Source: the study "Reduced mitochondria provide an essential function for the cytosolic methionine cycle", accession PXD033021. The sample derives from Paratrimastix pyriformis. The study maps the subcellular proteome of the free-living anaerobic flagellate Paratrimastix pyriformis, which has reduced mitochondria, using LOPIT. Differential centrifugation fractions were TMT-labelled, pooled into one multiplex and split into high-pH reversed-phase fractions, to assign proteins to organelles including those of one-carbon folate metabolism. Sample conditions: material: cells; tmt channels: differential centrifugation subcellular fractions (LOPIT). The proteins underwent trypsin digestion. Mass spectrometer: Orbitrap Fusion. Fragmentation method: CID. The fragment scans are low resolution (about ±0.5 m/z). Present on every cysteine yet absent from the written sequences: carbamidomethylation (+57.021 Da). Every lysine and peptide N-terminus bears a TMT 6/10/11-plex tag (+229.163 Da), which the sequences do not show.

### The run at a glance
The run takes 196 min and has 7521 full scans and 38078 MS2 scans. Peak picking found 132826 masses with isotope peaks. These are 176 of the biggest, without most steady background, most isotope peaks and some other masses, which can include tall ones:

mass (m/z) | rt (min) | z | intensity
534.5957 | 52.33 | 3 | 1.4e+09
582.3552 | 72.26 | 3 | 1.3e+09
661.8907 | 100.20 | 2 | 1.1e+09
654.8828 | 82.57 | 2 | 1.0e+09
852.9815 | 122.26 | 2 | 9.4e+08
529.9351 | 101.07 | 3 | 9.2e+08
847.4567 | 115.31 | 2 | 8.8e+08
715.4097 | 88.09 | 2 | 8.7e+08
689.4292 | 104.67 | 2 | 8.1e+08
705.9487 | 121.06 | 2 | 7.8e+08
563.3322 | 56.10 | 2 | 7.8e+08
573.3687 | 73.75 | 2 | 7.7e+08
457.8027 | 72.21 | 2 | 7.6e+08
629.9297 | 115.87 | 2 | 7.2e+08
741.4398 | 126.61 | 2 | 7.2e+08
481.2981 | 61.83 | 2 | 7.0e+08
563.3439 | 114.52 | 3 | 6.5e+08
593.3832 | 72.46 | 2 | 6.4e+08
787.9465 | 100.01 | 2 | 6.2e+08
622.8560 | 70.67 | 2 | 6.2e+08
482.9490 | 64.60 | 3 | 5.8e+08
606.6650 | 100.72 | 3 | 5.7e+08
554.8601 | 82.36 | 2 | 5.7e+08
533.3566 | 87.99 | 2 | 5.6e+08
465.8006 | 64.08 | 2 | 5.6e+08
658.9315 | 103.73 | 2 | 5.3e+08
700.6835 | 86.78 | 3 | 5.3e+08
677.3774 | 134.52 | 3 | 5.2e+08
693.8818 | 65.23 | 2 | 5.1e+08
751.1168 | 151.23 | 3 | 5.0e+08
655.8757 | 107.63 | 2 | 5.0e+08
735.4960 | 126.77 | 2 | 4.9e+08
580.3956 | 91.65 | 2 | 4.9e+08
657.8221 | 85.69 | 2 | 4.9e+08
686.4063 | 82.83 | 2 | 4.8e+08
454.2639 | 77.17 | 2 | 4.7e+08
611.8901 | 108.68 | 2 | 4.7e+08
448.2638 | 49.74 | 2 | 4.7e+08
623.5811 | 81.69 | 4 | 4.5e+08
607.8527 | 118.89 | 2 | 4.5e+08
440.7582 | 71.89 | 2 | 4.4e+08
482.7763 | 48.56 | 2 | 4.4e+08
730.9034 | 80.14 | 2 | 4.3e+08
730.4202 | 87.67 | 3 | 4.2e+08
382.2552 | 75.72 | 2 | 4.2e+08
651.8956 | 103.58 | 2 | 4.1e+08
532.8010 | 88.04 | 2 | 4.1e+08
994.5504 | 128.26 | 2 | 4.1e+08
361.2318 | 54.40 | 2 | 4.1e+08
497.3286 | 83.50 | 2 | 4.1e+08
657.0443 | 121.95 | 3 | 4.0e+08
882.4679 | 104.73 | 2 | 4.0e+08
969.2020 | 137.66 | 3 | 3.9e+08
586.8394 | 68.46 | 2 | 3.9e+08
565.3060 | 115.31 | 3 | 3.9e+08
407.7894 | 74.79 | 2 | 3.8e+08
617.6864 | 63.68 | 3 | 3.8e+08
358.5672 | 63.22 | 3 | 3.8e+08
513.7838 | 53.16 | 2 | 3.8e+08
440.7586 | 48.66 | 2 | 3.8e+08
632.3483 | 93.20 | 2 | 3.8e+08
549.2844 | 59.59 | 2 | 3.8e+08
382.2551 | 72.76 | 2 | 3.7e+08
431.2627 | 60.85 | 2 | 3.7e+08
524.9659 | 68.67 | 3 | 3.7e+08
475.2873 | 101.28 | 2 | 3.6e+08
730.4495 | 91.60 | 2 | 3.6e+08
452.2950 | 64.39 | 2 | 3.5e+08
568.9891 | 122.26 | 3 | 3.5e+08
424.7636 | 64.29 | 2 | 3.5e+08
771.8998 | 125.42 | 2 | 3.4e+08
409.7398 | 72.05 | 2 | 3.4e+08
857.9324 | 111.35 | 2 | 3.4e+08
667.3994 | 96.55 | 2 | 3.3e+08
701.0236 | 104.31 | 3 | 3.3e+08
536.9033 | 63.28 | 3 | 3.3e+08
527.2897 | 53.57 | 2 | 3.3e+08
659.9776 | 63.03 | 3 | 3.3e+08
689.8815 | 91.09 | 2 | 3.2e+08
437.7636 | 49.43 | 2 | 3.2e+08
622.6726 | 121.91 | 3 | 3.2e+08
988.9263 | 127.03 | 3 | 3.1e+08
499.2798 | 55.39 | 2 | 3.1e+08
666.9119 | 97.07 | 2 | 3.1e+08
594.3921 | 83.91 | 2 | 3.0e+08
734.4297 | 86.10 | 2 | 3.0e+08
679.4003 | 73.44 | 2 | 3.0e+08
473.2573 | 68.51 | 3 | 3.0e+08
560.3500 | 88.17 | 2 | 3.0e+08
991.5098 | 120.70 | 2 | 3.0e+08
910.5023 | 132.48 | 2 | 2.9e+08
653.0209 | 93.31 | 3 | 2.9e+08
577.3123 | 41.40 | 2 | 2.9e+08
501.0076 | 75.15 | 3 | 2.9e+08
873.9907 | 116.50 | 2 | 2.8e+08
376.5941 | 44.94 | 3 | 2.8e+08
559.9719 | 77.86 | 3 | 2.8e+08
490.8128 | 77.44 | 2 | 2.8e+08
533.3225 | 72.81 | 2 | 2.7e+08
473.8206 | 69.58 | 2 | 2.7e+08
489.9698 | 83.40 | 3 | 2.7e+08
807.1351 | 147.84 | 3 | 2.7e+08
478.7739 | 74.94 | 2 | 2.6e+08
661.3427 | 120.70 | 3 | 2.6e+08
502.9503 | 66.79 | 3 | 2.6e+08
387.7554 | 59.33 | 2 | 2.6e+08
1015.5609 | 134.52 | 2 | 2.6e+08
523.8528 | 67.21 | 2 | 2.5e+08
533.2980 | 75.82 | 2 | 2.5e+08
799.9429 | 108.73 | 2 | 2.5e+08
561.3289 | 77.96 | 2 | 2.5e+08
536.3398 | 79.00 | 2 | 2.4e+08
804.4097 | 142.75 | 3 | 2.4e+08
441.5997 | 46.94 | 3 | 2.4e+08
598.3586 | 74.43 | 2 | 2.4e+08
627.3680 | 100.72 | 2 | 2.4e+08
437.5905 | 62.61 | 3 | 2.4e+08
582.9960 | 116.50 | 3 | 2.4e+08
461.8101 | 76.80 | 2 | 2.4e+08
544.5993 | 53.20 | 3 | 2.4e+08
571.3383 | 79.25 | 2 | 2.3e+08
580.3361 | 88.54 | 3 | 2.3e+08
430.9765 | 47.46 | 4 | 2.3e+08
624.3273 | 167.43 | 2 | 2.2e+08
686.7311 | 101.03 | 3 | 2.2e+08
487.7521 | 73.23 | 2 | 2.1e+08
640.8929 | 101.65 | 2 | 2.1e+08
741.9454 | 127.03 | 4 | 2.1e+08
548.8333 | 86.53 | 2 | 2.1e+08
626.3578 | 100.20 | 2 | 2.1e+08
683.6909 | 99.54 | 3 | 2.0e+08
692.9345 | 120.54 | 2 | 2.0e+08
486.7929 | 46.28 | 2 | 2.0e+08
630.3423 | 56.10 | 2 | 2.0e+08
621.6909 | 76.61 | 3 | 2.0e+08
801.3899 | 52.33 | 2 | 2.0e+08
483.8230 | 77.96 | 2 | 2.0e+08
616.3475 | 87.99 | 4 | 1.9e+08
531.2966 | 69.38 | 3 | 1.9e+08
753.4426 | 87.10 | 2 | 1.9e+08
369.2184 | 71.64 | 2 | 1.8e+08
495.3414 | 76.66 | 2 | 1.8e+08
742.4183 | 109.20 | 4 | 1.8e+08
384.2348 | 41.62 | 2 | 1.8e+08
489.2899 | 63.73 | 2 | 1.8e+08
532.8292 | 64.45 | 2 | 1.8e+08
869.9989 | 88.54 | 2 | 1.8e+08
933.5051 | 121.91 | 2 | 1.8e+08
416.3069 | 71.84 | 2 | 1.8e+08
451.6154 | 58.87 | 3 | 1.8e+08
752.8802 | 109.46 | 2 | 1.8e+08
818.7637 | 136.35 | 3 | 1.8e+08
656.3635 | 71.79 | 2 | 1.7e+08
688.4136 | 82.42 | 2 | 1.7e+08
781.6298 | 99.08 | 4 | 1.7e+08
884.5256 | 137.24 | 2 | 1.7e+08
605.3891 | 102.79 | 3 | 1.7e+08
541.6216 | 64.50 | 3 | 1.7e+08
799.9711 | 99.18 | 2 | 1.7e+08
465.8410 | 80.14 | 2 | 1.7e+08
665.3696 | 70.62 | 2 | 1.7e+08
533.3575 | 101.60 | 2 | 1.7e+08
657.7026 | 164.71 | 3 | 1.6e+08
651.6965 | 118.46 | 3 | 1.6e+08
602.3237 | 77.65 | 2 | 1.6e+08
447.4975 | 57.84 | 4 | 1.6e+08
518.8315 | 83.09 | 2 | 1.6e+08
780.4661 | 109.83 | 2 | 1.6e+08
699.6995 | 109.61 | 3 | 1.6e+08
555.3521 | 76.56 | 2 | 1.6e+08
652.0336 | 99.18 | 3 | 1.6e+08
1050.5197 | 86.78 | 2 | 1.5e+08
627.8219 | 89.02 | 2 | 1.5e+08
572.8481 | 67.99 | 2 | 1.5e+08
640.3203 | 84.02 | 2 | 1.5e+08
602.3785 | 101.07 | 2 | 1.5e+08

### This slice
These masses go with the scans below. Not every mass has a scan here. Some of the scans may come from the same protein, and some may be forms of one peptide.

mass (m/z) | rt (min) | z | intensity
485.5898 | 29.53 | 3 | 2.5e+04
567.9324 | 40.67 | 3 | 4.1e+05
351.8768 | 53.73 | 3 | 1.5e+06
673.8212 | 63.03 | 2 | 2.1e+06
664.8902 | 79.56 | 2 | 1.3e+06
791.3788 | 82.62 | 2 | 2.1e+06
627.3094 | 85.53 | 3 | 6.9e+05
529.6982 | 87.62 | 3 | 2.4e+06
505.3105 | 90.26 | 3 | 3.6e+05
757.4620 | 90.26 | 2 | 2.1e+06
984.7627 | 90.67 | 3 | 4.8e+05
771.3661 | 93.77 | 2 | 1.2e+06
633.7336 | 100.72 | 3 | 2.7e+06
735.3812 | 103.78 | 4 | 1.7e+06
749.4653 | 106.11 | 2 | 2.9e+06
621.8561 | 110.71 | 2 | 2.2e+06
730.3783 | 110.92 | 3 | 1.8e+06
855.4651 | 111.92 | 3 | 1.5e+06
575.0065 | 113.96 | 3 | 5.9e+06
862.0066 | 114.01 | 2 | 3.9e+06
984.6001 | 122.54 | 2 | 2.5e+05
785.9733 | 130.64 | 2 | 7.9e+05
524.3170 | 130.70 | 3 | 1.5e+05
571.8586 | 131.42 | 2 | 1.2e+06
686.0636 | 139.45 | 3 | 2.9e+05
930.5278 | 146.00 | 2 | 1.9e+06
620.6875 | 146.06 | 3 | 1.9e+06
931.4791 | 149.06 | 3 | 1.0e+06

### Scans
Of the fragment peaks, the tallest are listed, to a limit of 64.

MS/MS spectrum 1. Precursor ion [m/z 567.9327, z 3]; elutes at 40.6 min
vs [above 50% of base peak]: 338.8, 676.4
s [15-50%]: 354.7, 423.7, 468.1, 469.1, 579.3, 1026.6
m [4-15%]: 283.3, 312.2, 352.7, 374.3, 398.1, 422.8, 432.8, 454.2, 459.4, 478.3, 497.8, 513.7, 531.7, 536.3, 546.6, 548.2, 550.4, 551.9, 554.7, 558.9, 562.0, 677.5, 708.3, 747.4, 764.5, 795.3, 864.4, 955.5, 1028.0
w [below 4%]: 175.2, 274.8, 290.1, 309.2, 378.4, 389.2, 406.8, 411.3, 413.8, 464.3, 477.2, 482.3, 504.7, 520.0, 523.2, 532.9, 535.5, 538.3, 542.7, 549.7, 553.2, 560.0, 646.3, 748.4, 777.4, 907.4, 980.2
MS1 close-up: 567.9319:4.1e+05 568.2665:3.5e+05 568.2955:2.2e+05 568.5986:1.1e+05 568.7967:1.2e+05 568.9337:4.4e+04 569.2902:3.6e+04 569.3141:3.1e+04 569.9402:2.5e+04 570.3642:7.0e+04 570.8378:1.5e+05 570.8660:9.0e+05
Suggested sequence: SCACSCAPPAVHR - very high
Matched peaks: 175.2 -> y1; 290.1 -> y5^2+; 312.2 -> y2; 338.8 -> y6^2+; 354.7 -> b4^2+; 374.3 -> y7^2+; 398.1 -> b5^2+; 411.3 -> y3; 454.2 -> y8^2+; 477.2 -> b2; 482.3 -> y4; 497.8 -> y9^2+; 513.7 -> b7^2+; 548.2 -> b3; 579.3 -> y5; 646.3 -> b10^2+; 676.4 -> y6; 677.5 -> y6 M+1; 708.3 -> b4; 747.4 -> y7; 748.4 -> y7 M+1; 764.5 -> b12^2+; 777.4 -> b5-H2O; 795.3 -> b5; 907.4 -> y8

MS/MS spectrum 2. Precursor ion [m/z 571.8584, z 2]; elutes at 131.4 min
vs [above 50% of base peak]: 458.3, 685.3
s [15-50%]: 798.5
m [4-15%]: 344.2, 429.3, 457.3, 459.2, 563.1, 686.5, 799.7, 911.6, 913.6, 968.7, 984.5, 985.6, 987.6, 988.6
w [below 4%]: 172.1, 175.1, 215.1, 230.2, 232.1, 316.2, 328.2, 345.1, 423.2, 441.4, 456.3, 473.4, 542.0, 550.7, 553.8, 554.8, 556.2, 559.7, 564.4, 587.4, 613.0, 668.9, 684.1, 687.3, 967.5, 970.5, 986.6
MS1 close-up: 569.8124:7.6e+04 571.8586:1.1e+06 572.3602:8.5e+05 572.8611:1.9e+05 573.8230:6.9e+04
Suggested sequence: NILDLLGR - high
Matched peaks: 175.1 -> y1; 232.1 -> y2; 316.2 -> a1; 328.2 -> y3-NH3; 344.2 -> b1; 429.3 -> a2; 457.3 -> b2; 458.3 -> y4; 459.2 -> y4 M+1; 563.1 -> precursor-H2O^2+; 685.3 -> b4; 798.5 -> b5; 799.7 -> b5 M+1; 911.6 -> b6; 968.7 -> b7

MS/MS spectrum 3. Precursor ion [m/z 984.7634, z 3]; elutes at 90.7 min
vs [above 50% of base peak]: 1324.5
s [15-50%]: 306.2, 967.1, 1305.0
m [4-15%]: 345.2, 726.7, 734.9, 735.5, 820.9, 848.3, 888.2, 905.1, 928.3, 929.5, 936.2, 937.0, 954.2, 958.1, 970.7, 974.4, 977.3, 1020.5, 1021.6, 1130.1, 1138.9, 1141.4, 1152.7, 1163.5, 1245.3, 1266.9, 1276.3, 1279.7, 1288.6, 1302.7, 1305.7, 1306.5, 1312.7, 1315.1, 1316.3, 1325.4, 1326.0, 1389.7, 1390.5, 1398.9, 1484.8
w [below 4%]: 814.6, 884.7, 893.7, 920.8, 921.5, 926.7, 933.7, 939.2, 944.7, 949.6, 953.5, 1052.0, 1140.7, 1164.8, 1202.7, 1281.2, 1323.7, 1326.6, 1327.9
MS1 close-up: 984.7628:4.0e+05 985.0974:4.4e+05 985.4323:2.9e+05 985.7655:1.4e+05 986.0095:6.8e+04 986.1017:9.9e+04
Suggested sequence: DGQGTCEYATGDRYEGQWVEDMR - very high
Matched peaks: 306.2 -> y2; 345.2 -> b1; 734.9 -> y11^2+; 848.3 -> b6; 967.1 -> b15^2+; 1020.5 -> y8; 1021.6 -> y8 M+1; 1152.7 -> b18^2+; 1305.0 -> y22^2+; 1315.1 -> b21-H2O^2+; 1324.5 -> b21^2+; 1389.7 -> b22^2+; 1484.8 -> b12

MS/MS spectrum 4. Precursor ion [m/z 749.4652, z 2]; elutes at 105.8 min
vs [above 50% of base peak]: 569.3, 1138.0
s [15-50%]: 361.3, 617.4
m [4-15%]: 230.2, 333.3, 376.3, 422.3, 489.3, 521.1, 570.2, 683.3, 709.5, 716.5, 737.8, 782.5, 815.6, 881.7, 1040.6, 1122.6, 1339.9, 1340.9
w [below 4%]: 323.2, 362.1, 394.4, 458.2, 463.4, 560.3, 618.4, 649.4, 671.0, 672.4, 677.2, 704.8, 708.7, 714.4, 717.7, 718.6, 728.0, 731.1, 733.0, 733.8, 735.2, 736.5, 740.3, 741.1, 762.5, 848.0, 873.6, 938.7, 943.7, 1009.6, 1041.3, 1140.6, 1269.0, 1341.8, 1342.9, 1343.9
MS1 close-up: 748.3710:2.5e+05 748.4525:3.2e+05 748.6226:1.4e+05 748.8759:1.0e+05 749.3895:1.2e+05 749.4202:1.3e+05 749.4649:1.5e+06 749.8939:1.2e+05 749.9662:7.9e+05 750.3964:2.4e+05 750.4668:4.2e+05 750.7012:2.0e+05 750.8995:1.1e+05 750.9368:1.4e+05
Suggested sequence: MPPQVVGALK - very high
Matched peaks: 333.3 -> a1; 361.3 -> b1; 362.1 -> b1 M+1; 376.3 -> y1; 489.3 -> y2; 521.1 -> y8^2+; 560.3 -> y3; 569.3 -> y9^2+; 617.4 -> y4; 618.4 -> y4 M+1; 683.3 -> b4; 716.5 -> y5; 717.7 -> y5 M+1; 782.5 -> b5; 815.6 -> y6; 881.7 -> b6; 943.7 -> y7; 1009.6 -> b8; 1040.6 -> y8; 1122.6 -> b9; 1138.0 -> y9

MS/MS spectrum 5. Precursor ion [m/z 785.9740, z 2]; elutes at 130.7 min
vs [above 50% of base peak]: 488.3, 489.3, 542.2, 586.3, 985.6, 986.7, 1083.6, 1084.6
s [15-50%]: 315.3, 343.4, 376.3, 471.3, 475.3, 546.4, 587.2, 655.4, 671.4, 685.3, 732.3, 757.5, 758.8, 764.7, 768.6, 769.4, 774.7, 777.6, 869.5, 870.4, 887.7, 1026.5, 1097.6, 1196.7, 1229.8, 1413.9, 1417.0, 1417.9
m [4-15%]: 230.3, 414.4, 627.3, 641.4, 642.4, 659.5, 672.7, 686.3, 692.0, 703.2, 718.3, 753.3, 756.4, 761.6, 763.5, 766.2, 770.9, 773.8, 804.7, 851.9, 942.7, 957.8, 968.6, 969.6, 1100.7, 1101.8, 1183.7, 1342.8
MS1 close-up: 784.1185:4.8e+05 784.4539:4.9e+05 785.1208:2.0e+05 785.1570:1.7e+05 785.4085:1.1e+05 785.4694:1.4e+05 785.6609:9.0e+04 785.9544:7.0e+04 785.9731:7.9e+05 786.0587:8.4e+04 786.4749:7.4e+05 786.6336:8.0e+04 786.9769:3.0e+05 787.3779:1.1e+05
Suggested sequence: LQDVALVDVTLR - high
Matched peaks: 315.3 -> a1; 343.4 -> b1; 471.3 -> b2; 488.3 -> y4; 586.3 -> b3; 587.2 -> b3 M+1; 685.3 -> b4 or y6-NH3; 756.4 -> b5; 869.5 -> b6; 968.6 -> b7; 985.6 -> y9; 1083.6 -> b8; 1100.7 -> y10; 1101.8 -> y10 M+1

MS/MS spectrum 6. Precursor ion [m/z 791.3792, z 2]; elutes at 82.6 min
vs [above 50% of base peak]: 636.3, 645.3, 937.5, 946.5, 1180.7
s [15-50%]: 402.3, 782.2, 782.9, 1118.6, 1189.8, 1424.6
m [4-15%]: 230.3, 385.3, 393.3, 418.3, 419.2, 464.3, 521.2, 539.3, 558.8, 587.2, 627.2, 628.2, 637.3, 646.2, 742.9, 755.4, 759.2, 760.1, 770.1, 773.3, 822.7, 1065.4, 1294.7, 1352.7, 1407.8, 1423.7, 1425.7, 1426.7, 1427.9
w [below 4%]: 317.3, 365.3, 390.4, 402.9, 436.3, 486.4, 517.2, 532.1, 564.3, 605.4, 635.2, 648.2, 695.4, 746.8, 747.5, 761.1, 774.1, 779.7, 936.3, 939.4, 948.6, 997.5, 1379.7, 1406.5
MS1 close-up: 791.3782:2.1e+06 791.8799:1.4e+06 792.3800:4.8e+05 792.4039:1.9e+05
Suggested sequence: YAGDWDQDNIR - very high
Matched peaks: 365.3 -> a1; 385.3 -> y3-NH3; 393.3 -> b1; 402.3 -> y3; 436.3 -> a2; 464.3 -> b2; 517.2 -> y4; 521.2 -> b3; 636.3 -> b4; 637.3 -> b4 M+1; 645.3 -> y5; 646.2 -> y5 M+1; 782.2 -> precursor-H2O^2+; 822.7 -> b5; 937.5 -> b6; 946.5 -> y7; 1065.4 -> b7; 1118.6 -> y9; 1180.7 -> b8; 1189.8 -> y10; 1294.7 -> b9; 1379.7 -> a10; 1407.8 -> b10

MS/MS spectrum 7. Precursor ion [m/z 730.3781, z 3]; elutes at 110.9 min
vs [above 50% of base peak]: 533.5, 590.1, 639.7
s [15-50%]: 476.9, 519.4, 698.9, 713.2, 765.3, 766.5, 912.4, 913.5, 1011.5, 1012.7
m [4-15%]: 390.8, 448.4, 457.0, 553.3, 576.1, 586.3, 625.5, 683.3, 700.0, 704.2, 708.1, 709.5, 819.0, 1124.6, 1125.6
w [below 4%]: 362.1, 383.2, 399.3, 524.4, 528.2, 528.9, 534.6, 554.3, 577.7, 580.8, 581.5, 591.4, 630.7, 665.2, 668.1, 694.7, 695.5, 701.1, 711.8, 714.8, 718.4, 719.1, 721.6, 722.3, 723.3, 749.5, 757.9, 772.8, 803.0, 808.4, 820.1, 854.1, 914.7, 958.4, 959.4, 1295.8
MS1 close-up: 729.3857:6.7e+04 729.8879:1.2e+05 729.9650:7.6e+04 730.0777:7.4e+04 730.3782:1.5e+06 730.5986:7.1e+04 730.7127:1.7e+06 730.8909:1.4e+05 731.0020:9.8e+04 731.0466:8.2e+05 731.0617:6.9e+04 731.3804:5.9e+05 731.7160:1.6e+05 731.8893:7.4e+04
Suggested sequence: DLQHGDGLIVFPDGASYR - very high
Matched peaks: 383.2 -> y7^2+; 390.8 -> b5^2+; 448.4 -> b6^2+; 476.9 -> b7^2+; 533.5 -> b8^2+; 553.3 -> y5; 554.3 -> y5 M+1; 586.3 -> b3; 590.1 -> b9^2+; 639.7 -> b10^2+; 713.2 -> b11^2+; 723.3 -> b4; 765.3 -> y7; 766.5 -> y7 M+1; 819.0 -> b13^2+; 912.4 -> y8; 913.5 -> y8 M+1; 1011.5 -> y9; 1124.6 -> y10

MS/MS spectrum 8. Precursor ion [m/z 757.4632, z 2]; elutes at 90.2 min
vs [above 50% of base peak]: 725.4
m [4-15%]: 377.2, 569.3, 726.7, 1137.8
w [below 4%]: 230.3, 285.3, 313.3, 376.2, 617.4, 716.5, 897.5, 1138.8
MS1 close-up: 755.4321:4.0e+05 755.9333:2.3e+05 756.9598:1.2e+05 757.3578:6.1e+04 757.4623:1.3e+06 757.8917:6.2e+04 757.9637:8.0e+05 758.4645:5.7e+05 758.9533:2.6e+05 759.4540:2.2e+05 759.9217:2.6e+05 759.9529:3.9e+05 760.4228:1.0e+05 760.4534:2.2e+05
Relative to scan 4, this peptide measures about 16.00 Da heavier. Recurring here: that scan's y1, y4, y5, y9 and y9^2+. Moved by the same mass: that scan's b1 to 377.2, b6 to 897.5.
Suggested sequence: M[Oxidation]PPQVVGALK - high
Matched peaks: 376.2 -> y1; 377.2 -> b1; 569.3 -> y9^2+; 617.4 -> y4; 716.5 -> y5; 897.5 -> b6; 1137.8 -> y9

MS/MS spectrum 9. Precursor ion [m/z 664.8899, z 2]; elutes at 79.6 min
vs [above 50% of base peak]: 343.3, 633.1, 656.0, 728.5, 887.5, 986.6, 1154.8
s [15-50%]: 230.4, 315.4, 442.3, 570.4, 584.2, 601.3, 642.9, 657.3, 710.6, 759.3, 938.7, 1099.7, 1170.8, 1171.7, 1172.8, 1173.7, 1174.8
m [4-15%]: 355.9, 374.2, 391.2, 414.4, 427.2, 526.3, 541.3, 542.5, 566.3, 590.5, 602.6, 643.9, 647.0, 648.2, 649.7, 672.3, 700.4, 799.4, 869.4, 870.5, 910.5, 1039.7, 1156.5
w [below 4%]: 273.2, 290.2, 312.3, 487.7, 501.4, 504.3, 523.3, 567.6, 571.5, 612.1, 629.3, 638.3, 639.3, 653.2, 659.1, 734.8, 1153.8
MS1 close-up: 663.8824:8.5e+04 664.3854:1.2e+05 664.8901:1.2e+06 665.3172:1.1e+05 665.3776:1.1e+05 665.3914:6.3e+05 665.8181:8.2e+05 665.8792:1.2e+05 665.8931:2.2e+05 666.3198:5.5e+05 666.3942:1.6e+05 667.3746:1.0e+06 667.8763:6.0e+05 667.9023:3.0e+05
Suggested sequence: LVQSAPLTDR - very high
Matched peaks: 273.2 -> y2-NH3; 290.2 -> y2; 315.4 -> a1; 343.3 -> b1; 374.2 -> y3-NH3; 391.2 -> y3; 414.4 -> a2; 442.3 -> b2; 504.3 -> y4; 570.4 -> b3; 571.5 -> b3 M+1; 584.2 -> y5-NH3; 601.3 -> y5; 639.3 -> b4-H2O; 656.0 -> precursor-H2O^2+; 657.3 -> b4; 672.3 -> y6; 710.6 -> b5-H2O; 728.5 -> b5; 759.3 -> y7; 869.4 -> y8-H2O; 870.5 -> y8-NH3; 887.5 -> y8; 938.7 -> b7; 986.6 -> y9; 1039.7 -> b8; 1154.8 -> b9

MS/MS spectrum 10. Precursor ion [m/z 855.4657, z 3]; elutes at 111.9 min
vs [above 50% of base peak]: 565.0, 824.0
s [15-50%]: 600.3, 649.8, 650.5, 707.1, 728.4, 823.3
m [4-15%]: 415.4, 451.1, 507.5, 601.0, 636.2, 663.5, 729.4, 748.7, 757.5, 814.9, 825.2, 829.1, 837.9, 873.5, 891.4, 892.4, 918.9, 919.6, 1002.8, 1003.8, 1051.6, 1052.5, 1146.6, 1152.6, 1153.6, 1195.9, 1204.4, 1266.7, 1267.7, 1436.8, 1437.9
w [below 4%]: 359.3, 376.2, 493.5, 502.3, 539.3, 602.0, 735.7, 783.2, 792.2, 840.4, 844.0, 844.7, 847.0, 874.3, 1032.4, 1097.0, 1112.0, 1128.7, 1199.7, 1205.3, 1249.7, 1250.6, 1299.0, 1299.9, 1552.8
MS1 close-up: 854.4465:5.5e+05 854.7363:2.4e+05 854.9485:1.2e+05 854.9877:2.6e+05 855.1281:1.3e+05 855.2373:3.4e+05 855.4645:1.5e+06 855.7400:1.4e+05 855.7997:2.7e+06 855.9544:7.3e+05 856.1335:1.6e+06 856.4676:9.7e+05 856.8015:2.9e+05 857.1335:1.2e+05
Suggested sequence: LKEAIDAVNTCYPEEVVR - very high
Matched peaks: 415.4 -> b3^2+; 502.3 -> y4; 507.5 -> b5^2+; 565.0 -> b6^2+; 600.3 -> b7^2+; 649.8 -> b8^2+; 707.1 -> b9^2+; 728.4 -> y6; 729.4 -> y6 M+1; 757.5 -> b10^2+; 824.0 -> y14-H2O^2+; 873.5 -> y7-H2O; 1051.6 -> y8; 1052.5 -> y8 M+1; 1128.7 -> b6; 1152.6 -> y9; 1195.9 -> b17^2+; 1199.7 -> b7; 1266.7 -> y10; 1267.7 -> y10 M+1; 1436.8 -> y12; 1437.9 -> y12 M+1

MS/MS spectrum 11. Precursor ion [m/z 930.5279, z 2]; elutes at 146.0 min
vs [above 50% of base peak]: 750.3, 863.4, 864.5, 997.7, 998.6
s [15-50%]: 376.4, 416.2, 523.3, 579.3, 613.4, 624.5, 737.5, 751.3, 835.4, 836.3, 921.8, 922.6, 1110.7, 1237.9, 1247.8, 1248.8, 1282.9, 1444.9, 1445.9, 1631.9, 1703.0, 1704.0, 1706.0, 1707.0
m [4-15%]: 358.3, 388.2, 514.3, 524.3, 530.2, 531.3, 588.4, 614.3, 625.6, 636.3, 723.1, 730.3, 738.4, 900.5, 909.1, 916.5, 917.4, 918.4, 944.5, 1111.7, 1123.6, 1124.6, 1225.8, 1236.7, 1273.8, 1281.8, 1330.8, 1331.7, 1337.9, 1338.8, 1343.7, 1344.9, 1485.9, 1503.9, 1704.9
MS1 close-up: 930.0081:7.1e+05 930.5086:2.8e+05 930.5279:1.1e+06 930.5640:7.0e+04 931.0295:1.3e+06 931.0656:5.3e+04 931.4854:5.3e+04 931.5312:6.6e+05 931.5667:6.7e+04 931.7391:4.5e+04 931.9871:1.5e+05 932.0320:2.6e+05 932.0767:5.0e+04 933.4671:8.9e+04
Suggested sequence: WYGNLPYLTFK - very high
Matched peaks: 358.3 -> y1-H2O; 376.4 -> y1; 388.2 -> a1; 416.2 -> b1; 523.3 -> y2; 524.3 -> y2 M+1; 579.3 -> b2; 624.5 -> y3; 625.6 -> y3 M+1; 636.3 -> b3; 723.1 -> y10^2+; 737.5 -> y4; 738.4 -> y4 M+1; 750.3 -> b4; 751.3 -> b4 M+1; 835.4 -> a5; 863.4 -> b5; 900.5 -> y5; 921.8 -> precursor-H2O^2+; 997.7 -> y6; 1110.7 -> y7; 1111.7 -> y7 M+1; 1123.6 -> b7; 1124.6 -> b7 M+1; 1236.7 -> b8; 1281.8 -> y9; 1444.9 -> y10

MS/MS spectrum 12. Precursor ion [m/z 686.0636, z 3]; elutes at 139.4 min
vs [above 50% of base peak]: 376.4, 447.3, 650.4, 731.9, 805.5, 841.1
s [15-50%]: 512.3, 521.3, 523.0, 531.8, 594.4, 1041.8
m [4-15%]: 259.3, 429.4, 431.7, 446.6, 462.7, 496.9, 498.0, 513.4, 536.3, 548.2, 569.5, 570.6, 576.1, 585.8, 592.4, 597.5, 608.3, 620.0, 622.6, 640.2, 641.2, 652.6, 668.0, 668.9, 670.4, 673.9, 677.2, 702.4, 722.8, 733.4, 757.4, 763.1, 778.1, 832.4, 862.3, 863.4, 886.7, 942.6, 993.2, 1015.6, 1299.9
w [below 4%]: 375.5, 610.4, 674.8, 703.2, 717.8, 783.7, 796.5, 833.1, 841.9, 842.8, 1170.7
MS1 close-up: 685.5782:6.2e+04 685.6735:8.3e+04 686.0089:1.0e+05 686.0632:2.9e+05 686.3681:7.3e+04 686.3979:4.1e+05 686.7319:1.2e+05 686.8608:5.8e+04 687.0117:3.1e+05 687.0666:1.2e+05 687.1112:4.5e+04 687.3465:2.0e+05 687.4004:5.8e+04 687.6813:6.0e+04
Suggested sequence: IIISNATVEEYFAK - very high
Matched peaks: 376.4 -> y1; 429.4 -> y2-H2O; 447.3 -> y2; 512.3 -> b8-H2O^2+; 521.3 -> b8^2+; 569.5 -> b3; 585.8 -> b9^2+; 594.4 -> y3; 608.3 -> y8^2+; 650.4 -> b10^2+; 731.9 -> b11^2+; 757.4 -> y4; 805.5 -> b12^2+; 841.1 -> b13^2+; 886.7 -> y5; 942.6 -> b7; 1015.6 -> y6; 1041.8 -> b8; 1170.7 -> b9; 1299.9 -> b10

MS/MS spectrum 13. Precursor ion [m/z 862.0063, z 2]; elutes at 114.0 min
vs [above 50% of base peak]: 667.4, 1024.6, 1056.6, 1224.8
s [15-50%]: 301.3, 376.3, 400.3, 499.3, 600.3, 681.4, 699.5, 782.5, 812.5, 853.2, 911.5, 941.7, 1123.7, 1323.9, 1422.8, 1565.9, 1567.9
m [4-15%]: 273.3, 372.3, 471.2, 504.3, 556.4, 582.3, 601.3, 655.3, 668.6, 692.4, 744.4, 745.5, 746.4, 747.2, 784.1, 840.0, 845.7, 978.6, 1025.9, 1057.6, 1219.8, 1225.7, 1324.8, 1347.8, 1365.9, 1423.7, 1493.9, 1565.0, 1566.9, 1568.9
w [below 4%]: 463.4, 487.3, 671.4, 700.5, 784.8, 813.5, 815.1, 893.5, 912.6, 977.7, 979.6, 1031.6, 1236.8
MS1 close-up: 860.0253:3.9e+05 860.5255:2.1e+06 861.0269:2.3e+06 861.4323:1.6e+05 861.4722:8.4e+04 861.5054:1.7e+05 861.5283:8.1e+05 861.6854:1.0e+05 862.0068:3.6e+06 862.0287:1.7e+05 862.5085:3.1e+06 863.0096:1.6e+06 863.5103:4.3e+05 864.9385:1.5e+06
Suggested sequence: AVVTVLEDYQK - very high
Matched peaks: 273.3 -> a1; 301.3 -> b1; 372.3 -> a2; 376.3 -> y1; 400.3 -> b2; 487.3 -> y2-NH3; 499.3 -> b3; 504.3 -> y2; 582.3 -> b4-H2O; 600.3 -> b4; 601.3 -> b4 M+1; 667.4 -> y3; 681.4 -> b5-H2O; 699.5 -> b5; 700.5 -> b5 M+1; 782.5 -> y4; 812.5 -> b6; 813.5 -> b6 M+1; 853.2 -> precursor-H2O^2+; 893.5 -> y5-H2O; 911.5 -> y5; 912.6 -> y5 M+1; 941.7 -> b7; 1024.6 -> y6; 1056.6 -> b8; 1057.6 -> b8 M+1; 1123.7 -> y7; 1219.8 -> b9; 1224.8 -> y8; 1225.7 -> y8 M+1; 1323.9 -> y9; 1324.8 -> y9 M+1; 1347.8 -> b10; 1422.8 -> y10; 1423.7 -> y10 M+1

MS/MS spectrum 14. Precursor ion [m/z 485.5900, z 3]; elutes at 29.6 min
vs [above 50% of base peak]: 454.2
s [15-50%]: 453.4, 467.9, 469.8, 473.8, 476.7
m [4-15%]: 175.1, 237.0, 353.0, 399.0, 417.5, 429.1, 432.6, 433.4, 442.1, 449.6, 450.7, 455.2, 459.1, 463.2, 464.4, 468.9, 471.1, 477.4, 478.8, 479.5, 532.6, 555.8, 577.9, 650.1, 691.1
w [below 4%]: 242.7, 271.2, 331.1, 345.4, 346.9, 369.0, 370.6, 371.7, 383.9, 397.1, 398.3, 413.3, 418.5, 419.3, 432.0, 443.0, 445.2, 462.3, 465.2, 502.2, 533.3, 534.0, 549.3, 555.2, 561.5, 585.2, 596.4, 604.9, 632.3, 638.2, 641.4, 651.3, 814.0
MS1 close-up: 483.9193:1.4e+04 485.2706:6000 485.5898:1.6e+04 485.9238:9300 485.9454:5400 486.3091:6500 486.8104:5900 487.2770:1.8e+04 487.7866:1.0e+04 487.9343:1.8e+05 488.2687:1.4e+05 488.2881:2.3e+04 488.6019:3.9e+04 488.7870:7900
Suggested sequence: not identified

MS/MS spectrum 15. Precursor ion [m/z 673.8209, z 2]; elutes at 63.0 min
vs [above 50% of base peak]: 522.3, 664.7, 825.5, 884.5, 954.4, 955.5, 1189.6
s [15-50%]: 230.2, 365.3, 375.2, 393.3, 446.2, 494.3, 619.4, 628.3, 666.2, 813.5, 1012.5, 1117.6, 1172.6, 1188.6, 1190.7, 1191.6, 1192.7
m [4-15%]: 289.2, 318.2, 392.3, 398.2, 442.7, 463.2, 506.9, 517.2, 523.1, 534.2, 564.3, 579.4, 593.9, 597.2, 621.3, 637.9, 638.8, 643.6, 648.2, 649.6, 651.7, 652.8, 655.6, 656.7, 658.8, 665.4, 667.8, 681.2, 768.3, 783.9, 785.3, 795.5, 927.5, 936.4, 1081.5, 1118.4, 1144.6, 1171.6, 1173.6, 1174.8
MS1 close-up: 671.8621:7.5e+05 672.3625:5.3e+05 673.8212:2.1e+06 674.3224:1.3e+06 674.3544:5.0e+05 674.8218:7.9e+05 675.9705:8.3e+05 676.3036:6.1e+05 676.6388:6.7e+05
Suggested sequence: YEGSFAAGCR - very high
Matched peaks: 318.2 -> y2-NH3; 365.3 -> a1; 375.2 -> y3-NH3; 392.3 -> y3; 393.3 -> b1; 446.2 -> y4-NH3; 463.2 -> y4; 494.3 -> a2; 517.2 -> y5-NH3; 522.3 -> b2; 523.1 -> b2 M+1; 534.2 -> y5; 579.4 -> b3; 648.2 -> b4-H2O; 664.7 -> precursor-H2O^2+; 666.2 -> b4; 681.2 -> y6; 768.3 -> y7; 795.5 -> b5-H2O; 813.5 -> b5; 825.5 -> y8; 884.5 -> b6; 927.5 -> a7; 936.4 -> y9-H2O; 954.4 -> y9; 955.5 -> b7; 1012.5 -> b8; 1144.6 -> a9; 1172.6 -> b9; 1173.6 -> b9 M+1

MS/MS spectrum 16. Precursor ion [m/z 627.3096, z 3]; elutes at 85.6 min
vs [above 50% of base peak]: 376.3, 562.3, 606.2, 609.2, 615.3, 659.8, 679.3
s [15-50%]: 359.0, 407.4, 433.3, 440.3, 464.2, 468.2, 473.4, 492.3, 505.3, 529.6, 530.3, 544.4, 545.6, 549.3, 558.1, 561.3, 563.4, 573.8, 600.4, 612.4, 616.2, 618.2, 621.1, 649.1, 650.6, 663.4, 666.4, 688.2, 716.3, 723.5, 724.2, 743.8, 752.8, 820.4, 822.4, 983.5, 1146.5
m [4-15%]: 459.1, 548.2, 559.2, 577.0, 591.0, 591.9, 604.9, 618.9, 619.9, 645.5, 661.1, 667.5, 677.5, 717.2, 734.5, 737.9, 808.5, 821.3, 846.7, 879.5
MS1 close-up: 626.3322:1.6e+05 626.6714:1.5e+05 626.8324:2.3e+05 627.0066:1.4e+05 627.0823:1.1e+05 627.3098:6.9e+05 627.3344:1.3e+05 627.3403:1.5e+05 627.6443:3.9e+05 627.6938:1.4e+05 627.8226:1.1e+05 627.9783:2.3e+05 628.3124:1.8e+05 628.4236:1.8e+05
Suggested sequence: N[Deamidated]GEGTMYYATGEK - moderate
Matched peaks: 376.3 -> y1; 492.3 -> b7^2+; 505.3 -> y2; 562.3 -> y3; 563.4 -> y3 M+1; 573.8 -> b8^2+; 600.4 -> b9-H2O^2+; 609.2 -> b9^2+; 659.8 -> b10^2+; 663.4 -> y4; 679.3 -> b11-H2O^2+; 734.5 -> y5; 752.8 -> b12^2+; 820.4 -> b6; 983.5 -> b7; 1146.5 -> b8

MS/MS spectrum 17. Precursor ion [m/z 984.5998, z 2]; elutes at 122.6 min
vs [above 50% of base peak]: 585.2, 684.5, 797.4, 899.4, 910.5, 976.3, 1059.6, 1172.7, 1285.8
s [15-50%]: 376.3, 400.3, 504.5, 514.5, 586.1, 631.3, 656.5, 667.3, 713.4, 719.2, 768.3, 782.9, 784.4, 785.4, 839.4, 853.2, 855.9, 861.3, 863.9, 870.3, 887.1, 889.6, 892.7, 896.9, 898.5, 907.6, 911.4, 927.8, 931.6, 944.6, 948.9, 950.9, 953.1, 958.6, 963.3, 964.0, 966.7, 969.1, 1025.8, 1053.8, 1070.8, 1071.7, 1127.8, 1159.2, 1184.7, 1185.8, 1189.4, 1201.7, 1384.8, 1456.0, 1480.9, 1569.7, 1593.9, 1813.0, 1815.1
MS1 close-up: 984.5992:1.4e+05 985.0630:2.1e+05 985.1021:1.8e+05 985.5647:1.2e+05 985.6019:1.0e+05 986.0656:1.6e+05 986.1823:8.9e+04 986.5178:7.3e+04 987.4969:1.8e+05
Suggested sequence: LLEQANPITQAALK - moderate
Matched peaks: 376.3 -> y1; 585.2 -> b3; 586.1 -> b3 M+1; 631.3 -> y4; 713.4 -> b4; 784.4 -> b5; 898.5 -> b6; 1070.8 -> y8; 1184.7 -> y9

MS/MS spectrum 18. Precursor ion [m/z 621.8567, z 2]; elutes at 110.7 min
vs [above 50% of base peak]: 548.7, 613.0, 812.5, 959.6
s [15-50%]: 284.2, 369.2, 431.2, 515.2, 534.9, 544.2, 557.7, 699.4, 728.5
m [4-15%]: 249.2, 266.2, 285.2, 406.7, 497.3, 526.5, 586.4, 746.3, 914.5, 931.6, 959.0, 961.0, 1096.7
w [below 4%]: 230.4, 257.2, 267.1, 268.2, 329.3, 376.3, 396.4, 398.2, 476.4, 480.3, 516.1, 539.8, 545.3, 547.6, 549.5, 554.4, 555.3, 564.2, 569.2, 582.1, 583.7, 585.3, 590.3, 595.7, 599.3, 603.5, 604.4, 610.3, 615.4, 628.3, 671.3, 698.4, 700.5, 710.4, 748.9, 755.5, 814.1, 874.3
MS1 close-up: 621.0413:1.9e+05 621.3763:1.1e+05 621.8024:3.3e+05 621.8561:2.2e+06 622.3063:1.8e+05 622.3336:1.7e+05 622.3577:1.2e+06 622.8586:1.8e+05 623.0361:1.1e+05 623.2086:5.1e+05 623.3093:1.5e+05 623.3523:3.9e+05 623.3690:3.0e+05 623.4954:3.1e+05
Suggested sequence: VADAILFHQ - very high
Matched peaks: 266.2 -> y2-H2O; 284.2 -> y2; 431.2 -> y3; 497.3 -> b3-H2O; 515.2 -> b3; 516.1 -> b3 M+1; 544.2 -> y4; 545.3 -> y4 M+1; 548.7 -> b8^2+; 586.4 -> b4; 613.0 -> precursor-H2O^2+; 699.4 -> b5; 700.5 -> b5 M+1; 728.5 -> y6; 812.5 -> b6; 914.5 -> y8; 931.6 -> a7; 959.6 -> b7; 1096.7 -> b8

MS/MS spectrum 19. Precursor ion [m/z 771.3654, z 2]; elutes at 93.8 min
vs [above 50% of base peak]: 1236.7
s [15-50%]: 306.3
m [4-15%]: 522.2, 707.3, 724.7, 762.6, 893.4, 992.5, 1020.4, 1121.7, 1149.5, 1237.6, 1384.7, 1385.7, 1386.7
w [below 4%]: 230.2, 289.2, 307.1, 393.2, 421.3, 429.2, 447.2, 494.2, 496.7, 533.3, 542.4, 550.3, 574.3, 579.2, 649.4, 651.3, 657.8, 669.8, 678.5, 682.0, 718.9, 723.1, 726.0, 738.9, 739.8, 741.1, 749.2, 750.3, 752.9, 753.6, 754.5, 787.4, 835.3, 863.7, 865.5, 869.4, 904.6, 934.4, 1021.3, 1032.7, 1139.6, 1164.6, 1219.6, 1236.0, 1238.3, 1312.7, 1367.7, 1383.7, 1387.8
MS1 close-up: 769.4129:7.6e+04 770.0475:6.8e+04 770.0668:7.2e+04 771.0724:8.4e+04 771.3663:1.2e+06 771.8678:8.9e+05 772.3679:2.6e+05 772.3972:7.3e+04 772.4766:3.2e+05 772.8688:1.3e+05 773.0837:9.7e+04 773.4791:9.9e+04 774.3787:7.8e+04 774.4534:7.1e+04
Suggested sequence: YEGQWVEDMR - very high
Matched peaks: 289.2 -> y2-NH3; 306.3 -> y2; 393.2 -> b1; 421.3 -> y3; 494.2 -> a2; 522.2 -> b2; 550.3 -> y4; 579.2 -> b3; 707.3 -> b4; 762.6 -> precursor-H2O^2+; 835.3 -> y6; 893.4 -> b5; 992.5 -> b6; 1020.4 -> y8; 1021.3 -> y8 M+1; 1121.7 -> b7; 1149.5 -> y9; 1236.7 -> b8; 1237.6 -> b8 M+1; 1367.7 -> b9

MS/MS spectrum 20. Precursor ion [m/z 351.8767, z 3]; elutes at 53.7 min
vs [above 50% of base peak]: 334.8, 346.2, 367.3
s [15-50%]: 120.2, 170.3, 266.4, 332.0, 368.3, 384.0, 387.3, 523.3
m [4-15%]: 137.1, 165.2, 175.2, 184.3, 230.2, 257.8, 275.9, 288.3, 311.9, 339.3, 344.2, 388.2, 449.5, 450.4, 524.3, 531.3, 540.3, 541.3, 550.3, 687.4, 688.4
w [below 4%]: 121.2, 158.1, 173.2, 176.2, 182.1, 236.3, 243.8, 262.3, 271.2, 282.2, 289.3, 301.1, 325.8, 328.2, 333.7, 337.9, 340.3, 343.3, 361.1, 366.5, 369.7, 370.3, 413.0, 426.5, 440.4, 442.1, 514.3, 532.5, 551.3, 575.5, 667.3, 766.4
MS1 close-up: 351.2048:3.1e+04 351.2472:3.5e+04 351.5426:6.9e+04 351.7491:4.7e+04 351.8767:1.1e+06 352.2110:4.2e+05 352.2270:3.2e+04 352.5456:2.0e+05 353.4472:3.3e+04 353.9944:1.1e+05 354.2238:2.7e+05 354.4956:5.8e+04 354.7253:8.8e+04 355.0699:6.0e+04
Suggested sequence: VGHWLGR - very low
Matched peaks: 158.1 -> y1-NH3; 175.2 -> y1; 266.4 -> y4^2+; 334.8 -> y5^2+; 346.2 -> precursor-H2O^3+; 440.4 -> b6^2+; 523.3 -> b3; 524.3 -> b3 M+1; 531.3 -> y4; 532.5 -> y4 M+1

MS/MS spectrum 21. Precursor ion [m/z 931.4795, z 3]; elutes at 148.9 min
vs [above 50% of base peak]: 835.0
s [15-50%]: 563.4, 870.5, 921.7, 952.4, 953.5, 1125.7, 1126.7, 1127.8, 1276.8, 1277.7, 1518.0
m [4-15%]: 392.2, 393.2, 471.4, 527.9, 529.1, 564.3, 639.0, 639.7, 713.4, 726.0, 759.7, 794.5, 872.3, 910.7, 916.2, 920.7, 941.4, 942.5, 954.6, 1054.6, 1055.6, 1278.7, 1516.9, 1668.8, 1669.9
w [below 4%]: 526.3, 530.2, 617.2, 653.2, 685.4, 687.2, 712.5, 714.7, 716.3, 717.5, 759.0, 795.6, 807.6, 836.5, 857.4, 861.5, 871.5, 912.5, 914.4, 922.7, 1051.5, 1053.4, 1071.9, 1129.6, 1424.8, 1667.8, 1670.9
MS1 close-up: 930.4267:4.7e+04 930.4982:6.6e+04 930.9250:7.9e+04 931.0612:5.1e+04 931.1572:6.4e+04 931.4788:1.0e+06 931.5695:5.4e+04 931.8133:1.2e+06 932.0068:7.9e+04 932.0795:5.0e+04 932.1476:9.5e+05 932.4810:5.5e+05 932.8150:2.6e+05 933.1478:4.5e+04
Suggested sequence: TPTPPAFLAPFM[Oxidation]PQVPTTSEFDR - high
Matched peaks: 526.3 -> y9^2+; 527.9 -> b8^2+; 563.4 -> b9^2+; 639.0 -> y11^2+; 653.2 -> y5; 685.4 -> b11^2+; 712.5 -> y12^2+; 759.0 -> b12^2+; 794.5 -> b6; 807.6 -> b13^2+; 941.4 -> b7; 942.5 -> b7 M+1; 952.4 -> y8; 1051.5 -> y9; 1054.6 -> b8; 1055.6 -> b8 M+1; 1125.7 -> b9; 1276.8 -> y11; 1277.7 -> y11 M+1; 1516.9 -> b12; 1667.8 -> y14

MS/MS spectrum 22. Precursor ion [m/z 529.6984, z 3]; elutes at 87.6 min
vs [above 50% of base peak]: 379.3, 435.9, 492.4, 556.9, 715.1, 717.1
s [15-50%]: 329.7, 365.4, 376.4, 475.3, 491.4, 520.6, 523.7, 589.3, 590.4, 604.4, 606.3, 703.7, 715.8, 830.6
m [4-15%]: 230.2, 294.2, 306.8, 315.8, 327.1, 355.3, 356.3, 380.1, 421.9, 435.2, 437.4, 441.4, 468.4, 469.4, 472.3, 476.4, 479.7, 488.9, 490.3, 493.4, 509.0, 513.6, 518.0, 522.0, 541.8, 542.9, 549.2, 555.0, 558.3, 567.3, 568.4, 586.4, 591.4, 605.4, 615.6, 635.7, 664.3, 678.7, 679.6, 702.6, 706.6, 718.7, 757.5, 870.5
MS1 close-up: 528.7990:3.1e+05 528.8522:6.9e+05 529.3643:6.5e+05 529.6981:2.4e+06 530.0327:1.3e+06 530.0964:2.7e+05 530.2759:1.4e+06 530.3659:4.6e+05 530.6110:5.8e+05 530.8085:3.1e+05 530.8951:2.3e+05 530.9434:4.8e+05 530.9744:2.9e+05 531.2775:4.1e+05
Suggested sequence: KAVILEVK - very high
Matched peaks: 329.7 -> b2^2+; 376.4 -> y1; 379.3 -> b3^2+; 435.9 -> b4^2+; 475.3 -> y2; 476.4 -> y2 M+1; 492.4 -> b5^2+; 523.7 -> precursor-H2O^3+; 556.9 -> b6^2+; 586.4 -> y3-H2O; 604.4 -> y3; 605.4 -> y3 M+1; 606.3 -> b7^2+; 757.5 -> b3; 830.6 -> y5; 870.5 -> b4

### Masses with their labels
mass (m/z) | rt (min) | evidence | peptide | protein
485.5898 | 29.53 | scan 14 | unassigned | -
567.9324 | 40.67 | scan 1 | SCACSCAPPAVHR | Arsenite methyltransferase (A0ABQ8UHB6)
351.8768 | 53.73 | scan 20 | VGHWLGR (only a guess) | Arsenite methyltransferase (A0ABQ8UHB6), if the peptide is right
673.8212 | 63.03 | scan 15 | YEGSFAAGCR | MORN repeat protein (A0ABQ8ULJ1)
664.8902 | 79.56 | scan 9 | LVQSAPLTDR | Trafficking protein particle complex subunit 11 (A0ABQ8UGJ9)
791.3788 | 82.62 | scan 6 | YAGDWDQDNIR | MORN repeat protein (A0ABQ8ULJ1)
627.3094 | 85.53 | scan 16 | N[Deamidated]GEGTMYYATGEK (uncertain) | MORN repeat protein (A0ABQ8ULJ1), if the peptide is right
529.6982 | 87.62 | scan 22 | KAVILEVK | Transmembrane CLPTM1 family protein (A0ABQ8UM54)
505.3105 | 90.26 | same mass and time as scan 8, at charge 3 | M[Oxidation]PPQVVGALK | Transmembrane CLPTM1 family protein (A0ABQ8UM54)
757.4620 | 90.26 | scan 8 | M[Oxidation]PPQVVGALK | Transmembrane CLPTM1 family protein (A0ABQ8UM54)
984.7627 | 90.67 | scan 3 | DGQGTCEYATGDRYEGQWVEDMR | MORN repeat protein (A0ABQ8ULJ1)
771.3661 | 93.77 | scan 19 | YEGQWVEDMR | MORN repeat protein (A0ABQ8ULJ1)
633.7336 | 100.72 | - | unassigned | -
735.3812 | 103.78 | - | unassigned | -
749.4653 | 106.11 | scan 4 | MPPQVVGALK | Transmembrane CLPTM1 family protein (A0ABQ8UM54)
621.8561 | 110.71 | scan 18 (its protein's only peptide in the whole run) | VADAILFHQ | DJ-1 family protein (A0ABQ8UM94) (rests on one peptide)
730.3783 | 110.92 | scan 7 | DLQHGDGLIVFPDGASYR | MORN repeat protein (A0ABQ8ULJ1)
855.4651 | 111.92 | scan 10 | LKEAIDAVNTCYPEEVVR | Sperm-associated antigen 6 (A0ABQ8USW8)
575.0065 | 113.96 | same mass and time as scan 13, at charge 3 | AVVTVLEDYQK | Sperm-associated antigen 6 (A0ABQ8USW8)
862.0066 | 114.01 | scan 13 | AVVTVLEDYQK | Sperm-associated antigen 6 (A0ABQ8USW8)
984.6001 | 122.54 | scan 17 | LLEQANPITQAALK (uncertain) | Trafficking protein particle complex subunit 11 (A0ABQ8UGJ9), if the peptide is right
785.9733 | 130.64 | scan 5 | LQDVALVDVTLR | Trafficking protein particle complex subunit 11 (A0ABQ8UGJ9)
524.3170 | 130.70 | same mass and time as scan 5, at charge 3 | LQDVALVDVTLR | Trafficking protein particle complex subunit 11 (A0ABQ8UGJ9)
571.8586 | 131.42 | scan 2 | NILDLLGR | Trafficking protein particle complex subunit 11 (A0ABQ8UGJ9)
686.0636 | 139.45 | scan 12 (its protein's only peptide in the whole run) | IIISNATVEEYFAK | Ser/Thr protein phosphatase family protein (A0ABQ8U876) (rests on one peptide)
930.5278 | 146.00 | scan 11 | WYGNLPYLTFK | Transmembrane CLPTM1 family protein (A0ABQ8UM54)
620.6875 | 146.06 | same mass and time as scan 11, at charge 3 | WYGNLPYLTFK | Transmembrane CLPTM1 family protein (A0ABQ8UM54)
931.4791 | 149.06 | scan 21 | TPTPPAFLAPFM[Oxidation]PQVPTTSEFDR | Transmembrane CLPTM1 family protein (A0ABQ8UM54)

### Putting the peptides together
- Scans 2, 5 and 9: 3 peptides of Trafficking protein particle complex subunit 11 (PAPYR_5933, A0ABQ8UGJ9). These scans cover residues 401-408, 451-460 and 841-852 of its 868 residues. Scan 17 may belong here too.
- Scans 3, 6, 7, 15 and 19: 5 peptides of MORN repeat protein (PAPYR_3777, A0ABQ8ULJ1). These scans cover residues 121-143, 203-212, 233-250 and 386-396 of its 531 residues. Scan 16 may belong here too.
- Scans 4, 8, 11, 21 and 22: 4 peptides of Transmembrane CLPTM1 family protein (PAPYR_3652, A0ABQ8UM54). These scans cover residues 48-70, 236-245 and 412-430 of its 648 residues.
- Scans 10 and 13: 2 peptides of Sperm-associated antigen 6 (PAPYR_1428, A0ABQ8USW8). These scans cover residues 4-14 and 469-486 of its 506 residues.